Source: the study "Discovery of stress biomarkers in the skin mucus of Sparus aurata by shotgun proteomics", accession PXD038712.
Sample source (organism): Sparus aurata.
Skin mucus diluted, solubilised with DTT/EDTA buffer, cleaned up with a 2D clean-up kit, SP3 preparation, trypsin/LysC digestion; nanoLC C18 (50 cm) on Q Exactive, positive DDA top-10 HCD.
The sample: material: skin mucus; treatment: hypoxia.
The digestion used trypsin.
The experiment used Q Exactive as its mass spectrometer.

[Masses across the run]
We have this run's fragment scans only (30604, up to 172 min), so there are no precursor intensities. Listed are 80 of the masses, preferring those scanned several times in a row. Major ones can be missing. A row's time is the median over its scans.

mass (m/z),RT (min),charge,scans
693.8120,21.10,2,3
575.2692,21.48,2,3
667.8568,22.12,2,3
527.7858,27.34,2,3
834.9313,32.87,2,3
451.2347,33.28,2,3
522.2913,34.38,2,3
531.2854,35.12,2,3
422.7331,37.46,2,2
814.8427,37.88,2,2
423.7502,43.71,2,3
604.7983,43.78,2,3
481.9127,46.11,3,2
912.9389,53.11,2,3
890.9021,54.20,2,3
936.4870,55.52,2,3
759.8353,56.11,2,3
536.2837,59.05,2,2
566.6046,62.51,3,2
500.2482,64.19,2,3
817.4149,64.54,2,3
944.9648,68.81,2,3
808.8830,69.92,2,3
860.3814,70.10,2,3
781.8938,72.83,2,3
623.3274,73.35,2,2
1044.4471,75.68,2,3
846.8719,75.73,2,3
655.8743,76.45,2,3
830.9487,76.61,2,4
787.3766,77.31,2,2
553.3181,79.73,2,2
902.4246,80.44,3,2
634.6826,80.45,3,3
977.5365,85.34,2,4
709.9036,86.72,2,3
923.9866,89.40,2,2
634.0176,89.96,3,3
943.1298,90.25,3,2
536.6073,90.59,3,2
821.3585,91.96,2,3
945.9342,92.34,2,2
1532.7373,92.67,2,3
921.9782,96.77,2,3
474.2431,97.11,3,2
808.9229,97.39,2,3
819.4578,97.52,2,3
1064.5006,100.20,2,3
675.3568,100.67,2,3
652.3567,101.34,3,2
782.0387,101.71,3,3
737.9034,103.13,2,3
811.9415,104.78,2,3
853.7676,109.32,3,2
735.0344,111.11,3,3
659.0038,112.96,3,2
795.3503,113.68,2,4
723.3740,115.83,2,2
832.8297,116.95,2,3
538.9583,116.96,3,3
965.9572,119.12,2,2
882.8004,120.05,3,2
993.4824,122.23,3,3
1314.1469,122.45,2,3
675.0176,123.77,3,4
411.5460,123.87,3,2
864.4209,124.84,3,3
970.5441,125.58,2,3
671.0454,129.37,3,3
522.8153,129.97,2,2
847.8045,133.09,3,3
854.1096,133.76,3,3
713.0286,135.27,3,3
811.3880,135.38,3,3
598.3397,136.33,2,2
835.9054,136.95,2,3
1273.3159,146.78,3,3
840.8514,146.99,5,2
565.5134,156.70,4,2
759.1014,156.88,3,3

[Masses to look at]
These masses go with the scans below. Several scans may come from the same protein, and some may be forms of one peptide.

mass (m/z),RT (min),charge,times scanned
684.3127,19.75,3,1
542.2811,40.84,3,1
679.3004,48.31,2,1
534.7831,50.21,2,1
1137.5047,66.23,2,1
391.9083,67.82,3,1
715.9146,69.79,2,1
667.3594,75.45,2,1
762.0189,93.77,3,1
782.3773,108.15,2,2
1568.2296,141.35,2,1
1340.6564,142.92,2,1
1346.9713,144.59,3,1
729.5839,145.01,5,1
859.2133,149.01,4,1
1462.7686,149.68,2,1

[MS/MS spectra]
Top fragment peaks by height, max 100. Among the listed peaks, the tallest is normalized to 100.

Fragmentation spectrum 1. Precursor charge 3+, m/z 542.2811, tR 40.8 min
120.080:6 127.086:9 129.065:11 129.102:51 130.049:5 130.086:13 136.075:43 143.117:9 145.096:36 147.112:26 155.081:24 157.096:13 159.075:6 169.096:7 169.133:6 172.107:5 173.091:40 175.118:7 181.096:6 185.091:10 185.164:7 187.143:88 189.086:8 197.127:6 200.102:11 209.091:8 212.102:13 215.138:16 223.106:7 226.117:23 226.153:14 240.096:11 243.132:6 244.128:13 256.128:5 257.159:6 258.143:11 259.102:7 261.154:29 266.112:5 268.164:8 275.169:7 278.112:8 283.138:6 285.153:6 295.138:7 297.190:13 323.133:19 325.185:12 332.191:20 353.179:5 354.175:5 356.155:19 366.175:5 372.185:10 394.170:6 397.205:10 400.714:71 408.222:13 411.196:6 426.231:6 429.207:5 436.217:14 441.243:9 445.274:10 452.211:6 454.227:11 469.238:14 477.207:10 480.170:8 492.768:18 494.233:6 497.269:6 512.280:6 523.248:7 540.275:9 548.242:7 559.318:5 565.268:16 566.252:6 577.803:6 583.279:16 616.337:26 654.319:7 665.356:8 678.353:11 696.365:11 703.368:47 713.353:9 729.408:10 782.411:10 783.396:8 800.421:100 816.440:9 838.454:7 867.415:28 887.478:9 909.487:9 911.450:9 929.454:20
Peak identities: 147.112: y1 +K, 261.154: y2 +N, 332.191: y3 +A, 445.274: y4 +I, 559.318: y5 +N, 616.337: y6 +G, 703.368: y7 +S, 800.421: y8 +P, 400.714: y8 2+, 173.091: b2 +AT, 244.128: b3 +A, 372.185: b4 +Q, 429.207: b5 +G, 583.279: b7 +PG, 696.365: b8 +L, 129.102: y1-H2O, 130.086: y1-NH3, 782.411: y8-H2O, 783.396: y8-NH3, 911.450: y9-H2O, 155.081: b2-H2O, 226.117: b3-H2O, 354.175: b4-H2O, 411.196: b5-H2O, 565.268: b7-H2O, 566.252: b7-NH3, 678.353: b8-H2O, 145.096: a2, 157.096: internal PS-CO, 172.107: internal AQ-CO, 185.091: internal PS, 200.102: internal AQ, 212.102: internal GPG, 215.138: internal LE-CO, 243.132: internal LE, 259.102: internal SGN, 268.164: internal PGL, 283.138: internal QGP, 285.153: internal GNI, 325.185: internal GPGL, 356.155: internal PSGN, 397.205: internal PGLE, 469.238: internal PSGNI, 540.275: internal PSGNIA
Match: ATAQGPGLEPSGNIANK - 99%

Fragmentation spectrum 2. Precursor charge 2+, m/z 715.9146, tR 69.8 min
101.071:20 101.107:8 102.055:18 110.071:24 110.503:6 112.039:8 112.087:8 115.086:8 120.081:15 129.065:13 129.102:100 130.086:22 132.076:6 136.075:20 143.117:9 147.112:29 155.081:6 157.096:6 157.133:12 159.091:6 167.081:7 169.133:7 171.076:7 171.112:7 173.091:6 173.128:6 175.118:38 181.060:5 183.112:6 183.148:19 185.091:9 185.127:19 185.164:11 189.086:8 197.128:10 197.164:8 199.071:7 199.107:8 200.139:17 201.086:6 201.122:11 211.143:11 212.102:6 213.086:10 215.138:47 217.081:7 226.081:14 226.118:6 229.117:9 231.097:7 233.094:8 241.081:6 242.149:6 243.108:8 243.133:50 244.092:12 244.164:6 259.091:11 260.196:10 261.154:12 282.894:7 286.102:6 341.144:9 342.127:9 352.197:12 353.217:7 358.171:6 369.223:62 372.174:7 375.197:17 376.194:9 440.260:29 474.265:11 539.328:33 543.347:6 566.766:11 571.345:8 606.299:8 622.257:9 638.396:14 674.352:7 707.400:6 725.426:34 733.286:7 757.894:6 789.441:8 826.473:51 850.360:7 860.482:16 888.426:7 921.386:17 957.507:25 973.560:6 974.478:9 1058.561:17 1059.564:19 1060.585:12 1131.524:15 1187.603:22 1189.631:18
Peak identities: 147.112: y1 +K, 261.154: y2 +N, 375.197: y3 +N, 474.265: y4 +V, 789.441: y7 +TTL, 860.482: y8 +A, 973.560: y9 +I, 1060.585: y10 +S, 1189.631: y11 +E, 571.345: b5, 129.102: y1-H2O, 130.086: y1-NH3, 358.171: y3-NH3, 353.217: b3-H2O, 725.426: b7-H2O, 826.473: b8-H2O, 101.107: a1, 543.347: a5, 707.400: prec-NH3 2+, 102.055: E immonium
Match: KLESIATTLVNNK - 99%

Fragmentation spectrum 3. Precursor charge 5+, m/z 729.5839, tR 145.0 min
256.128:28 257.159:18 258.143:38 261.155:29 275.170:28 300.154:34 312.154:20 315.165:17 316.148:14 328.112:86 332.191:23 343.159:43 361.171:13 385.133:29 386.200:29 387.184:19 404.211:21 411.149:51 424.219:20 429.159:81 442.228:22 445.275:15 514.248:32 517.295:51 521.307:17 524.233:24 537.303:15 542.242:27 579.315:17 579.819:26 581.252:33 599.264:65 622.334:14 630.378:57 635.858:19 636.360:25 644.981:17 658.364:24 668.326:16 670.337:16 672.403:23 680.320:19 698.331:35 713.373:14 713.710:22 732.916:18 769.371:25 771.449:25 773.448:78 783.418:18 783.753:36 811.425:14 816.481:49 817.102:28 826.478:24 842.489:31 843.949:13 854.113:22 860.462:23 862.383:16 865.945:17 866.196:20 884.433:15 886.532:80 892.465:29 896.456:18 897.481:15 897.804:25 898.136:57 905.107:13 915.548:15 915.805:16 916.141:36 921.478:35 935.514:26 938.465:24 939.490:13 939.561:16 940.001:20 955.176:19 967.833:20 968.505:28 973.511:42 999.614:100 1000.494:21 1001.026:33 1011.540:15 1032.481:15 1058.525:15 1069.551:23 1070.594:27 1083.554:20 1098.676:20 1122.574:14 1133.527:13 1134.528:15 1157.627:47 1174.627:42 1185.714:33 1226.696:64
Peak identities: 275.170: y2 +QK, 404.211: y3 +E, 517.295: y4 +L, 630.378: y5 +I, 816.481: y7 +SV, 915.548: y8 +V, 1226.696: y11 +PDV, 935.514: y17 2+, 1001.026: y18 2+ +M, 1069.551: y19 2+ +H, 713.373: y19 3+, 1174.627: y21 2+ +PL, 783.418: y21 3+, 817.102: y22 3+ +T, 897.804: y24 3+ +NQ, 921.478: y25 3+ +A, 973.511: y27 3+ +GV, 257.159: y2-H2O, 258.143: y2-NH3, 386.200: y3-H2O, 387.184: y3-NH3, 312.154: internal PDV, 328.112: internal PDD, 429.159: internal PDDT, 542.242: internal PDDTI, 599.264: internal PDDTIG, 713.710: y19 3+ M+1, 783.753: y21 3+ M+1, 898.136: y24 3+ M+1
Match: ALPDDTIGVANQTPLHMAIAHNHPDVVSVILEQK - 90%

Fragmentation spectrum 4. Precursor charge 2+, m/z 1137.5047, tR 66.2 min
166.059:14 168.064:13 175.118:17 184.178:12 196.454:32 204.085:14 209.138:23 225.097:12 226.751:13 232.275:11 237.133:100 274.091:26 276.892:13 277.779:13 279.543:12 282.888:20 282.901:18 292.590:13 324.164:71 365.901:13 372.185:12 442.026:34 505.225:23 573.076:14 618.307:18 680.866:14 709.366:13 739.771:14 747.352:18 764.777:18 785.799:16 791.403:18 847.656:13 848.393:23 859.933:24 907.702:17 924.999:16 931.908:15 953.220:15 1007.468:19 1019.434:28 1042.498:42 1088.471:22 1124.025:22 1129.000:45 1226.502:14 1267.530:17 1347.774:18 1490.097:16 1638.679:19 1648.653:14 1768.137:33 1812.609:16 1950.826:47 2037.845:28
Peak identities: 505.225: y4, 618.307: y5 +I, 747.352: y6 +E, 848.393: y7 +T, 1267.530: y10 +C(+57.02)C(+57.02)V, 1638.679: y13 +LEE, 1950.826: y17, 2037.845: y18 +S, 1019.434: y18 2+, 237.133: b2 +VH, 324.164: b3 +S, 1007.468: b10, 372.185: y3-H2O, 209.138: a2, 1129.000: prec-NH3 2+, 225.097: internal HS
Match: VHSPSGALEEC(+57.02)C(+57.02)VTEIDQDK - 90%

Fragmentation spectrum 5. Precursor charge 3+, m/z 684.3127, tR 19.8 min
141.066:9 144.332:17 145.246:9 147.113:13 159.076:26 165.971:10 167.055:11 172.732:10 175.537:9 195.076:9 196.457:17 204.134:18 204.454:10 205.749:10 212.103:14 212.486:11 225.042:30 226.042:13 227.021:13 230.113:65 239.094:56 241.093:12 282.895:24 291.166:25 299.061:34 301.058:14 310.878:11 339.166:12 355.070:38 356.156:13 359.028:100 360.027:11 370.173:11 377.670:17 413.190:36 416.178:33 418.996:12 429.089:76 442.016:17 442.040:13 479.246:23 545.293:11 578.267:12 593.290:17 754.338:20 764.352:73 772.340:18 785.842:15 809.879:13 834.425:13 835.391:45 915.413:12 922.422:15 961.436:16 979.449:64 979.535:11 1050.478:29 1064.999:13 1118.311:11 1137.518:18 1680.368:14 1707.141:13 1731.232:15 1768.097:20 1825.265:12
Peak identities: 147.113: y1 +K, 204.134: y2 +G, 291.166: y3 +S, 479.246: y5 +ST, 593.290: y6 +N, 764.352: y8 +GN, 835.391: y9 +A, 922.422: y10 +S, 979.449: y11 +G, 1050.478: y12 +A, 1137.518: y13 +S, 230.113: b2 +TQ, 416.178: b4 +GE, 772.340: b8, 961.436: y11-H2O, 212.103: b2-H2O, 754.338: b8-H2O
Match: TQGEPTGTAASAGSAGNNSTSGK - 99%

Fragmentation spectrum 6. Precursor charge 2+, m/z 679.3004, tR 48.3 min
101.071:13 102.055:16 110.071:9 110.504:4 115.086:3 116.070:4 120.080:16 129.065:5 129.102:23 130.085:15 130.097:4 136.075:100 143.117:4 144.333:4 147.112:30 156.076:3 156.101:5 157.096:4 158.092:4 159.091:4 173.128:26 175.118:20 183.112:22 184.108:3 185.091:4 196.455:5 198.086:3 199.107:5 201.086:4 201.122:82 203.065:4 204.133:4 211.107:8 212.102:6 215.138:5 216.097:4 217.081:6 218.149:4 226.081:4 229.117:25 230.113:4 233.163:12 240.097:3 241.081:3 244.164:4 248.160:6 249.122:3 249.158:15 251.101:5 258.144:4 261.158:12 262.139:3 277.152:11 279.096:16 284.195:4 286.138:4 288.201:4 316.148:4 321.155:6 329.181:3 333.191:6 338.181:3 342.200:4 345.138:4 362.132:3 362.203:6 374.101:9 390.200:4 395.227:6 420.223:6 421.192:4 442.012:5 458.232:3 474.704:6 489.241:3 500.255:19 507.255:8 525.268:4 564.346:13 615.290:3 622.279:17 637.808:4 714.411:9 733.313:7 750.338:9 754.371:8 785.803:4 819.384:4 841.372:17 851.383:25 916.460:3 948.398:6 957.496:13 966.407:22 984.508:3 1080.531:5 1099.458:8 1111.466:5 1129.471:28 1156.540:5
Peak identities: 147.112: y1 +K, 333.191: y2 +W, 420.223: y3 +S, 507.255: y4 +S, 622.279: y5 +D, 750.338: y6 +Q, 851.383: y7 +T, 966.407: y8 +D, 1129.471: y9 +Y, 229.117: b2 +EV, 129.102: y1-H2O, 130.085: y1-NH3, 489.241: y4-H2O, 733.313: y6-NH3, 948.398: y8-H2O, 474.704: y8-H2O 2+, 1111.466: y9-H2O, 211.107: b2-H2O, 102.055: a1, 201.122: a2, 203.065: internal DS, 212.102: internal TQ-H2O, 217.081: internal DT, 230.113: internal TQ, 251.101: internal YD-CO, 279.096: internal YD, 345.138: internal DTQ, 101.071: Q immonium, 136.075: Y immonium, 159.091: W immonium
Match: EVYDTQDSSWK - 99%

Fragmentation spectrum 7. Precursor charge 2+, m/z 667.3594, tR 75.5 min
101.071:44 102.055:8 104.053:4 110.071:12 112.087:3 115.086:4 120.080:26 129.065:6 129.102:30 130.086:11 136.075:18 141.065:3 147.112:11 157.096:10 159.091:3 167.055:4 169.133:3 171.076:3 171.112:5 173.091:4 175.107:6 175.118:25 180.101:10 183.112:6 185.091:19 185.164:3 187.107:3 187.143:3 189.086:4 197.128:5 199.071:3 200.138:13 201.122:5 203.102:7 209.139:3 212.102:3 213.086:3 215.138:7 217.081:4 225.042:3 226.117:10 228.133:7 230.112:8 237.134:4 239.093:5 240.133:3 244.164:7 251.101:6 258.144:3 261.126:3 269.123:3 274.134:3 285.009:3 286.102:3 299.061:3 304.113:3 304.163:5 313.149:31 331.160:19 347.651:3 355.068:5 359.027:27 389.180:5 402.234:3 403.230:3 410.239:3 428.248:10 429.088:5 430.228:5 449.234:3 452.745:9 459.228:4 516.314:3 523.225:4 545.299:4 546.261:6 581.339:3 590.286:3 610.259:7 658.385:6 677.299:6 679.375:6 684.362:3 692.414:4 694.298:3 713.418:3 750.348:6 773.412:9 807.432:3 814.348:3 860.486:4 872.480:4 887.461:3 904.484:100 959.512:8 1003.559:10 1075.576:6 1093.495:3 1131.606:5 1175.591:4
Peak identities: 175.118: y1 +R, 403.230: y3 +LD, 516.314: y4 +I, 679.375: y5 +Y, 807.432: y6 +Q, 904.484: y7 +P, 452.745: y7 2+, 1003.559: y8 +V, 1131.606: y9 +Q, 203.102: b2 +TT, 331.160: b3 +Q, 430.228: b4 +V, 887.461: y7-NH3, 185.091: b2-H2O, 313.149: b3-H2O, 175.107: a2, 402.234: a4, 389.180: internal PQY, 101.071: Q immonium, 112.087: R-NH3 immonium, 136.075: Y immonium
Match: TTQVPQYILDR - 99%

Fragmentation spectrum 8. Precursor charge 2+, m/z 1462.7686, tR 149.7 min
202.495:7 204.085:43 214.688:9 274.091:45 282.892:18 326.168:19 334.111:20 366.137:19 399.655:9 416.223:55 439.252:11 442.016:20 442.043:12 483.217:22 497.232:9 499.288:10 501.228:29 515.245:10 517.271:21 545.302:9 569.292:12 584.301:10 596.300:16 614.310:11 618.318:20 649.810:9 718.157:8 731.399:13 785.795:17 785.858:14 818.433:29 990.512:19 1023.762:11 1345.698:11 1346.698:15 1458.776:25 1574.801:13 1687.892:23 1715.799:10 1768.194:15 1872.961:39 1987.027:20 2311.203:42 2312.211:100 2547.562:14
Peak identities: 416.223: y4, 517.271: y5 +T, 618.318: y6 +T, 731.399: y7 +L, 818.433: y8 +S, 990.512: y10 +TA, 1345.698: y13 +NQL, 1458.776: y14 +L, 1872.961: y18, 2311.203: y22, 501.228: b6, 614.310: b7 +I, 483.217: b6-H2O, 596.300: b7-H2O, 326.168: internal DIP, 439.252: internal DIPL, 1346.698: y13 M+1, 2312.211: y22 M+1
Match: VGSAADIPLDIGELDLNQLTASLTTPSGR - 90%

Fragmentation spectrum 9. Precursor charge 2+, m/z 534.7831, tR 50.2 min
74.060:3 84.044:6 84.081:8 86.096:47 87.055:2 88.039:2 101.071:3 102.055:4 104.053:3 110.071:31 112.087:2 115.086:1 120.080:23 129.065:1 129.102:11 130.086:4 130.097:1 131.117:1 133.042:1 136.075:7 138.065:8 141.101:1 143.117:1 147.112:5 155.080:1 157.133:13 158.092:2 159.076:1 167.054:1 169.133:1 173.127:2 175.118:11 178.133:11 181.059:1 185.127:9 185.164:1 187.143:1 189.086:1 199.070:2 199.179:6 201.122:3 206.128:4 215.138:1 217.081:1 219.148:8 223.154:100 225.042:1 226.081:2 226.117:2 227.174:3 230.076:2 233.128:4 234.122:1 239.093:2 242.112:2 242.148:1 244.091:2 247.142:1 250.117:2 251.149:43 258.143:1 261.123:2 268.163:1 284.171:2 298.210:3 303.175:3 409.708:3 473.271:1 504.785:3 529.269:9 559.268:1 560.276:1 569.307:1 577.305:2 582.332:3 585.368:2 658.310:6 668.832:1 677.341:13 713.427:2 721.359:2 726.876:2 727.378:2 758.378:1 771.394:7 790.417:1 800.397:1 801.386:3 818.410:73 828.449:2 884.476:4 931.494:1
Peak identities: 175.118: y1 +R, 577.305: y5, 721.359: y7 +GS, 818.410: y8 +P, 409.708: y8 2+, 931.494: y9 +I, 251.149: b2 +HI, 158.092: y1-NH3, 560.276: y5-NH3, 800.397: y8-H2O, 801.386: y8-NH3, 223.154: a2, 155.080: internal PG, 159.076: internal SA, 242.112: internal PGS, 268.163: internal IPG, 86.096: L/I immonium, 110.071: H immonium, 112.087: R-NH3 immonium, 120.080: F immonium
Match: HIPGSPFSAR - 99%

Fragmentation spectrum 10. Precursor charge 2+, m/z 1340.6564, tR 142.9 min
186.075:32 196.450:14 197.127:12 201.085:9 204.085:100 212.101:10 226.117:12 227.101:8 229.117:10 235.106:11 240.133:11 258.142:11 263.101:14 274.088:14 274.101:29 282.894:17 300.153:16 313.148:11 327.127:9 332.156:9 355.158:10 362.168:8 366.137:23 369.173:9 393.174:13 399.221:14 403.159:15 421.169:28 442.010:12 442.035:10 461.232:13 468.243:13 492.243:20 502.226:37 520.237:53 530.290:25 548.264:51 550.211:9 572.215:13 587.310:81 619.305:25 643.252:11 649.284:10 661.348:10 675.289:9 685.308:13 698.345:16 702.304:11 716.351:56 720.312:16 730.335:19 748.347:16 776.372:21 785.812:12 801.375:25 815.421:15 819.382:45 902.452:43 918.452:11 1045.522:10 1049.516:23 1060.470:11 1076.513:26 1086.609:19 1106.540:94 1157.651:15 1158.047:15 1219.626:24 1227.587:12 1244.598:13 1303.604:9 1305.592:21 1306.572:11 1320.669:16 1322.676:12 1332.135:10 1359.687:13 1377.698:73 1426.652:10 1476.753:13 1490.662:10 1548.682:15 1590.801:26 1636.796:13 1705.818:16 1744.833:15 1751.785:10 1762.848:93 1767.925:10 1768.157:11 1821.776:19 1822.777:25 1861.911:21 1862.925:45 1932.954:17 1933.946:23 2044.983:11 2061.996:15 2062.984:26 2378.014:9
Peak identities: 530.290: y5, 587.310: y6 +G, 716.351: y7 +E, 815.421: y8 +V, 902.452: y9 +S, 1049.516: y10 +F, 1106.540: y11 +G, 1219.626: y12 +L, 1320.669: y13 +T, 1377.698: y14 +G, 1476.753: y15 +V, 1590.801: y16 +N, 1705.818: y17 +D, 1762.848: y18 +G, 1861.911: y19 +V, 1932.954: y20 +A, 2061.996: y21 +E, 274.101: b3 +SAD, 421.169: b4 +F, 520.237: b5 +V, 619.305: b6 +V, 748.347: b7 +E, 819.382: b8 +A, 918.452: b9 +V, 1303.604: b13, 698.345: y7-H2O, 1359.687: y14-H2O, 1744.833: y18-H2O, 2044.983: y21-NH3, 403.159: b4-H2O, 502.226: b5-H2O, 730.335: b7-H2O, 801.375: b8-H2O, 393.174: a4, 492.243: a5, 1332.135: prec-NH3 2+, 201.085: internal EA, 229.117: internal VE, 235.106: internal FS, 240.133: internal VGT-H2O, 258.142: internal VGT, 263.101: internal DF, 300.153: internal VEA, 313.148: internal PSQ, 362.168: internal DFV, 399.221: internal VVEA, 1862.925: y19 M+1, 1933.946: y20 M+1, 2062.984: y21 M+1
Match: SADFVVEAVGDNVGTLGFSVEGPSQAK - 99%

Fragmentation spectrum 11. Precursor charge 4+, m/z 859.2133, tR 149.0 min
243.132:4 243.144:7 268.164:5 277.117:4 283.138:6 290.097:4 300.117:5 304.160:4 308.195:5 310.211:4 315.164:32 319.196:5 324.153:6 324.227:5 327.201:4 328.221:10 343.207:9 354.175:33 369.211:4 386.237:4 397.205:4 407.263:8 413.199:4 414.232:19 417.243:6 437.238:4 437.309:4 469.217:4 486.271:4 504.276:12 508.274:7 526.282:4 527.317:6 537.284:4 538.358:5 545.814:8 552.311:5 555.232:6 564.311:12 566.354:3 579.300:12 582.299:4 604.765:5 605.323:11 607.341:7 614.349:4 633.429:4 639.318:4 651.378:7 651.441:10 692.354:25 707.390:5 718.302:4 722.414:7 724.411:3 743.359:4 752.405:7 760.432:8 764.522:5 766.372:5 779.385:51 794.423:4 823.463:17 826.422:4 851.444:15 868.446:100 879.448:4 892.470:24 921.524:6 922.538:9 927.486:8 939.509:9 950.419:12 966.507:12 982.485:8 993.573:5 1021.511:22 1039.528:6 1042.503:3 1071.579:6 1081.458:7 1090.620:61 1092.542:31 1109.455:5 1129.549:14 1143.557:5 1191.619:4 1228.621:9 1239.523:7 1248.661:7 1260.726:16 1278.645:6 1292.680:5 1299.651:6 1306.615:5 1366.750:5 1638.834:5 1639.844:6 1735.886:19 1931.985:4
Peak identities: 343.207: y3 +PAR, 537.284: y5 +GH, 707.390: y7 +GL, 794.423: y8 +S, 851.444: y9 +G, 982.485: y10 +M, 1129.549: y11 +F, 1228.621: y12 +V, 1299.651: y13 +A, 1638.834: y16 +PEL, 1735.886: y17 +P, 868.446: y17 2+, 579.300: y17 3+, 966.507: y19 2+ +PV, 1071.579: y21 2+ +PL, 315.164: b3 +SNL, 414.232: b4 +V, 527.317: b5 +I, 614.349: b6 +S, 826.422: b8 +DP, 939.509: b9 +I, 1292.680: b13, 397.205: b4-NH3, 386.237: a4, 268.164: internal IPG, 300.117: internal SDP, 308.195: internal PIP, 310.211: internal LPV, 324.153: internal PPE, 327.201: internal NLV, 354.175: internal PGAQ, 407.263: internal PLPV, 413.199: internal ISDP, 437.238: internal PPEL, 508.274: internal PPELA, 564.311: internal PIPGAQ, 607.341: internal PPELAV, 1639.844: y16 M+1
Match: SNLVISDPIPGAQPLPVPPELAVFMGSGLGHPAR - 99%

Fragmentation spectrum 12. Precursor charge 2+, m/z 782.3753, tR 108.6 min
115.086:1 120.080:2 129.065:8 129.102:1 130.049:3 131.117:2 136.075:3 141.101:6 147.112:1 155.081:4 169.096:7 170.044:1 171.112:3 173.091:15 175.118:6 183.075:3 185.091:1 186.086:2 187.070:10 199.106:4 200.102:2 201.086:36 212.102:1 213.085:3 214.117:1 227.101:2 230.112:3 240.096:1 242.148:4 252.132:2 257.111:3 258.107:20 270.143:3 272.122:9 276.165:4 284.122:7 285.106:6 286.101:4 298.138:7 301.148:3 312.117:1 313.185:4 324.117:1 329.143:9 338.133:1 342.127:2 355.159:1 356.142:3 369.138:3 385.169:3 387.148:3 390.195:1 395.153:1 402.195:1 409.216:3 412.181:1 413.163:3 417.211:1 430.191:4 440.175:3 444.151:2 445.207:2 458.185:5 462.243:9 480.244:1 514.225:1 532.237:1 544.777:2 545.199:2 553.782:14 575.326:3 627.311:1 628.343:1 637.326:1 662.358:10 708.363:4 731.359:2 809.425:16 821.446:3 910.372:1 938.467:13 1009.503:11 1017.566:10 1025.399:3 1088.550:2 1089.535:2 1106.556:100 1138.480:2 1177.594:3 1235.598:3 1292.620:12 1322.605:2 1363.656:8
Peak identities: 175.118: y1 +R, 276.165: y2 +T, 462.243: y3 +W, 575.326: y4 +I, 662.358: y5 +S, 809.425: y6 +F, 938.467: y7 +E, 1009.503: y8 +A, 1106.556: y9 +P, 553.782: y9 2+, 1235.598: y10 +E, 1292.620: y11 +G, 1363.656: y12 +A, 201.086: b2 +AE, 272.122: b3 +A, 329.143: b4 +G, 458.185: b5 +E, 1088.550: y9-H2O, 1089.535: y9-NH3, 544.777: y9-H2O 2+, 183.075: b2-H2O, 440.175: b5-H2O, 173.091: a2, 301.148: a4, 430.191: a5, 129.065: internal AG, 141.101: internal PA-CO, 169.096: internal PA, 187.070: internal GE, 199.106: internal EP-CO, 227.101: internal EP, 240.096: internal EAG-H2O, 258.107: internal EAG, 284.122: internal GEP, 298.138: internal EPA, 355.159: internal AGEP, 387.148: internal EAGE, 445.207: internal PAEF, 532.237: internal PAEFS, 120.080: F immonium
Match: AEAGEPAEFSIWTR - 99%

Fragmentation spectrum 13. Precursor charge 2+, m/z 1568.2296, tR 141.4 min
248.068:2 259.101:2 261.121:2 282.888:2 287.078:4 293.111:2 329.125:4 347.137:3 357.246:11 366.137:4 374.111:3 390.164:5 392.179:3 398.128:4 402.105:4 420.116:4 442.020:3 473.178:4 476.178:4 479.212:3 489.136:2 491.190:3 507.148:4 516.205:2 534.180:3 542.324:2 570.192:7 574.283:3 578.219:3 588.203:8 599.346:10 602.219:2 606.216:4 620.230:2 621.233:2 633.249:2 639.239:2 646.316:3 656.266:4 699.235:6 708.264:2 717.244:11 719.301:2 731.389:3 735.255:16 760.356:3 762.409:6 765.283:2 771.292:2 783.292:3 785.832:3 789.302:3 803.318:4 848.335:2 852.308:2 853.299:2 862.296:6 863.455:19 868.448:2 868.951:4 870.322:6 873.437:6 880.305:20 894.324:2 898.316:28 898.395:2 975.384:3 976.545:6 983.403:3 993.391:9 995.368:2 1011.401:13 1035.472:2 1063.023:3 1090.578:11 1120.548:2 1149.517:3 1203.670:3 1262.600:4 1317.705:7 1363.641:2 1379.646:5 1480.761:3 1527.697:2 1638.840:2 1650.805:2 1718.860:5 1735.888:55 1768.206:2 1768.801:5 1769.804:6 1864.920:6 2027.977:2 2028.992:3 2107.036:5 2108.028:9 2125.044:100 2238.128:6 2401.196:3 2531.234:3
Peak identities: 357.246: y3 +PIK, 542.324: y5 +GQ, 599.346: y6 +G, 762.409: y7 +Y, 863.455: y8 +T, 976.545: y9 +I, 1090.578: y10 +N, 1203.670: y11 +L, 1317.705: y12 +N, 1480.761: y13 +Y, 1638.840: y15 +GT, 1735.888: y16 +P, 868.448: y16 2+, 1864.920: y17 +E, 2027.977: y18 +Y, 2125.044: y19 +P, 1063.023: y19 2+, 2238.128: y20 +I, 2401.196: y21 +Y, 420.116: b4, 507.148: b5 +S, 606.216: b6 +V, 735.255: b7 +E, 898.316: b8 +Y, 1011.401: b9 +I, 1718.860: y16-NH3, 2107.036: y19-H2O, 2108.028: y19-NH3, 402.105: b4-H2O, 489.136: b5-H2O, 588.203: b6-H2O, 717.244: b7-H2O, 880.305: b8-H2O, 993.391: b9-H2O, 578.219: a6, 870.322: a8, 983.403: a9, 248.068: internal SC(+57.02), 261.121: internal PY, 293.111: internal EY, 329.125: internal C(+57.02)SV-H2O, 347.137: internal C(+57.02)SV, 390.164: internal PYE, 392.179: internal VEY, 476.178: internal C(+57.02)SVE, 479.212: internal SVEY, 646.316: internal PGTYNL, 868.951: y16 2+ M+1, 2028.992: y18 M+1
Match: DGSC(+57.02)SVEYIPYEPGTYNLNITYGGQPIK - 99%

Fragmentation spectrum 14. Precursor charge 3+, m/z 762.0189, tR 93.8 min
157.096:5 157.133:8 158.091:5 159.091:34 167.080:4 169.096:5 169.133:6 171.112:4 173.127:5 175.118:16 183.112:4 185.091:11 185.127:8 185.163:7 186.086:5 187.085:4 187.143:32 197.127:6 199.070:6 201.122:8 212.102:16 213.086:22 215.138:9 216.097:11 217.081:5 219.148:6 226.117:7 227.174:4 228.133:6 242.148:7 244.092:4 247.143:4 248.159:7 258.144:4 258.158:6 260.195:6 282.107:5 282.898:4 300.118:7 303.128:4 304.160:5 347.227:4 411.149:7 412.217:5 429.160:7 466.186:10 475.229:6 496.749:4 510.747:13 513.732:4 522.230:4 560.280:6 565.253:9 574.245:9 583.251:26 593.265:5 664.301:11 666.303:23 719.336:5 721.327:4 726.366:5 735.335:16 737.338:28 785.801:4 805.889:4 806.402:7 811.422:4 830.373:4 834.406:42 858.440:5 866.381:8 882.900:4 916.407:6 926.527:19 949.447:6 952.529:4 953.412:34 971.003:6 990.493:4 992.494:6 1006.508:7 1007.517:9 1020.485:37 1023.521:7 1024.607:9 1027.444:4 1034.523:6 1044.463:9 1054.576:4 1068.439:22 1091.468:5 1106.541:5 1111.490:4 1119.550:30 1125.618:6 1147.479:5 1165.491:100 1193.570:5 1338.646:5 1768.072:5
Peak identities: 175.118: y1 +R, 466.186: y3 +C(+57.02)M, 565.253: y4 +V, 666.303: y5 +T, 737.338: y6 +A, 866.381: y7 +E, 953.412: y8 +S, 1068.439: y9 +D, 1165.491: y10 +P, 583.251: y10 2+, 169.096: b2 +AP, 593.265: b6, 664.301: b7 +A, 735.335: b8 +A, 834.406: b9 +V, 1020.485: b10 +W, 510.747: b10 2+, 1119.550: b11 +V, 560.280: b11 2+, 158.091: y1-NH3, 1147.479: y10-H2O, 574.245: y10-H2O 2+, 242.148: a3, 992.494: a10, 169.133: internal VP-CO, 171.112: internal AV, 173.127: internal TV-CO, 183.112: internal TV-H2O, 185.091: internal PD-CO, 197.127: internal VP, 199.070: internal SE-H2O, 201.122: internal TV, 213.086: internal PD, 217.081: internal SE, 282.107: internal PDS-H2O, 300.118: internal PDS, 429.160: internal PDSE, 522.230: internal PTGEH, 159.091: W immonium
Match: APTGEHAAVWVPDSEATVC(+57.02)MR - 99%

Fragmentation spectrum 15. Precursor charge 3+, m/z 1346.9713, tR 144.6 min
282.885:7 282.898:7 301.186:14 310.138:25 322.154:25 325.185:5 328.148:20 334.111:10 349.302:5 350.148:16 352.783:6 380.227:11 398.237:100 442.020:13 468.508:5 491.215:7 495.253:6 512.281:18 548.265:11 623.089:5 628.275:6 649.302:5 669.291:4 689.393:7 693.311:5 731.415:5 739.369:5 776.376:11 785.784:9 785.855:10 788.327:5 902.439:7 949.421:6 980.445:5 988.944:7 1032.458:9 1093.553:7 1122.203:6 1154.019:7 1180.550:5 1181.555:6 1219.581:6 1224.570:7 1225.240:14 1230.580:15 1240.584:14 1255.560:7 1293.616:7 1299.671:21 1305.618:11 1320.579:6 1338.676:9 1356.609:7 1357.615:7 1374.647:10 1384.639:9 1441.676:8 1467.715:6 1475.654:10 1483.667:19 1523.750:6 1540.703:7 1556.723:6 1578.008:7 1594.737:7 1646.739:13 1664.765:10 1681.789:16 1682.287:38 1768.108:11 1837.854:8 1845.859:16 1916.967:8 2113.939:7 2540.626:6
Peak identities: 301.186: y3 +PGK, 398.237: y4 +P, 512.281: y5 +N, 1299.671: y12, 1523.750: y14 +HS, 1681.789: y30 2+, 1230.580: y33 3+ +PTE, 350.148: b2 +YW, 380.227: y4-H2O, 495.253: y5-NH3, 1483.667: b25-H2O 2+, 322.154: a2, 310.138: internal PTE-H2O, 328.148: internal PTE, 1682.287: y30 2+ M+1
Match: YWPTEPGEYAVHVLC(+57.02)NNEDIQHSPFMAEIVNPPGK - 60%

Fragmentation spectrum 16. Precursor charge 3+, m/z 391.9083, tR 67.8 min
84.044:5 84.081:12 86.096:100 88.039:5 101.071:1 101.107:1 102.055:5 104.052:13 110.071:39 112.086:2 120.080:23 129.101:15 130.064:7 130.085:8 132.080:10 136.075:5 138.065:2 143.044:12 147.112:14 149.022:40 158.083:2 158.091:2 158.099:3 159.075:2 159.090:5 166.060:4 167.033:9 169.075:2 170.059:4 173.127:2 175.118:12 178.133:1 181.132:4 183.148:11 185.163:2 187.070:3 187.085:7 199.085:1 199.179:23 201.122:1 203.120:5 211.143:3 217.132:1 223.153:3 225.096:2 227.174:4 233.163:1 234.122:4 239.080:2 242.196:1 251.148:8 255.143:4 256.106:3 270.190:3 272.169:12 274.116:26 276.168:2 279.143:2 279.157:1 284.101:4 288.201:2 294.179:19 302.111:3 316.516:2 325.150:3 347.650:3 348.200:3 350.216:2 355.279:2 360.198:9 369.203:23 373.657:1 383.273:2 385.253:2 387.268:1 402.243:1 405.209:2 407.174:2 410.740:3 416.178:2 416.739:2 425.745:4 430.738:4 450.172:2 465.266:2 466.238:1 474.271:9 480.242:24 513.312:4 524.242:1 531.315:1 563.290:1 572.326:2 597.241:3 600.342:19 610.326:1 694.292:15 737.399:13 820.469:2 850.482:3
Peak identities: 175.118: y1 +R, 272.169: y2 +P, 385.253: y3 +I, 513.312: y4 +Q, 600.342: y5 +S, 737.399: y6 +H, 369.203: y6 2+, 850.482: y7 +L, 425.745: y7 2+, 474.271: y8 2+ +P, 316.516: y8 3+, 227.174: b2 +IL, 158.091: y1-NH3, 255.143: y2-NH3, 360.198: y6-H2O 2+, 416.739: y7-H2O 2+, 465.266: y8-H2O 2+, 199.179: a2, 183.148: internal LP-CO, 211.143: internal LP, 223.153: internal LH-CO, 225.096: internal HS, 251.148: internal LH, 348.200: internal PLH, 466.238: internal LHSQ, 563.290: internal PLHSQ, 84.044: Q-NH3 immonium, 86.096: L/I immonium, 101.071: Q immonium, 110.071: H immonium, 112.086: R-NH3 immonium
Match: ILPLHSQIPR - 99%

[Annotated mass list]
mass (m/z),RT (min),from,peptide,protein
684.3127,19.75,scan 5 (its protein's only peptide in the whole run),TQGEPTGTAASAGSAGNNSTSGK,ZNF609 (rests on one peptide)
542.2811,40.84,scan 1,ATAQGPGLEPSGNIANK,flna
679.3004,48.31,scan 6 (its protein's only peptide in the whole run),EVYDTQDSSWK,Molybdenum cofactor synthesis 2 (A0A671VMX2) (rests on one peptide)
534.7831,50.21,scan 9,HIPGSPFSAR,flna
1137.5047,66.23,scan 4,VHSPSGALEEC(+57.02)C(+57.02)VTEIDQDK,flna
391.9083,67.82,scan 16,ILPLHSQIPR,DHX9
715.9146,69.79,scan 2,KLESIATTLVNNK,ANKFY1
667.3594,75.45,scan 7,TTQVPQYILDR,DHX9
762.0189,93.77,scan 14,APTGEHAAVWVPDSEATVC(+57.02)MR,PLEKHF2
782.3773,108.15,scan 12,AEAGEPAEFSIWTR,flna
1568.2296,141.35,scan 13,DGSC(+57.02)SVEYIPYEPGTYNLNITYGGQPIK,flna
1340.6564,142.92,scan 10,SADFVVEAVGDNVGTLGFSVEGPSQAK,flna
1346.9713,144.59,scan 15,YWPTEPGEYAVHVLC(+57.02)NNEDIQHSPFMAEIVNPPGK (uncertain),"flna, if the peptide is right"
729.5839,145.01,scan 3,ALPDDTIGVANQTPLHMAIAHNHPDVVSVILEQK,ANKFY1
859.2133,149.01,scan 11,SNLVISDPIPGAQPLPVPPELAVFMGSGLGHPAR,BAIAP2
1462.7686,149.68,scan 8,VGSAADIPLDIGELDLNQLTASLTTPSGR,flna

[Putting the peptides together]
- Scans 1, 4, 8, 9, 10, 12 and 13: 7 peptides of Filamin A (flna, A0A671TL89). These scans cover residues 384-400, 595-621, 1340-1367, 1859-1868, 1882-1910, 2168-2181 and 2285-2304 of its 2561 residues. Scan 15 may belong here too.
- Scans 2 and 3: 2 peptides of Ankyrin repeat and FYVE domain containing 1 (ANKFY1, A0A671U098). These scans cover residues 273-285 and 531-564 of its 1167 residues.
- Scans 7 and 16: 2 peptides of RNA helicase (DHX9, A0A671U4Q9). These scans cover residues 454-464 and 718-727 of its 1314 residues.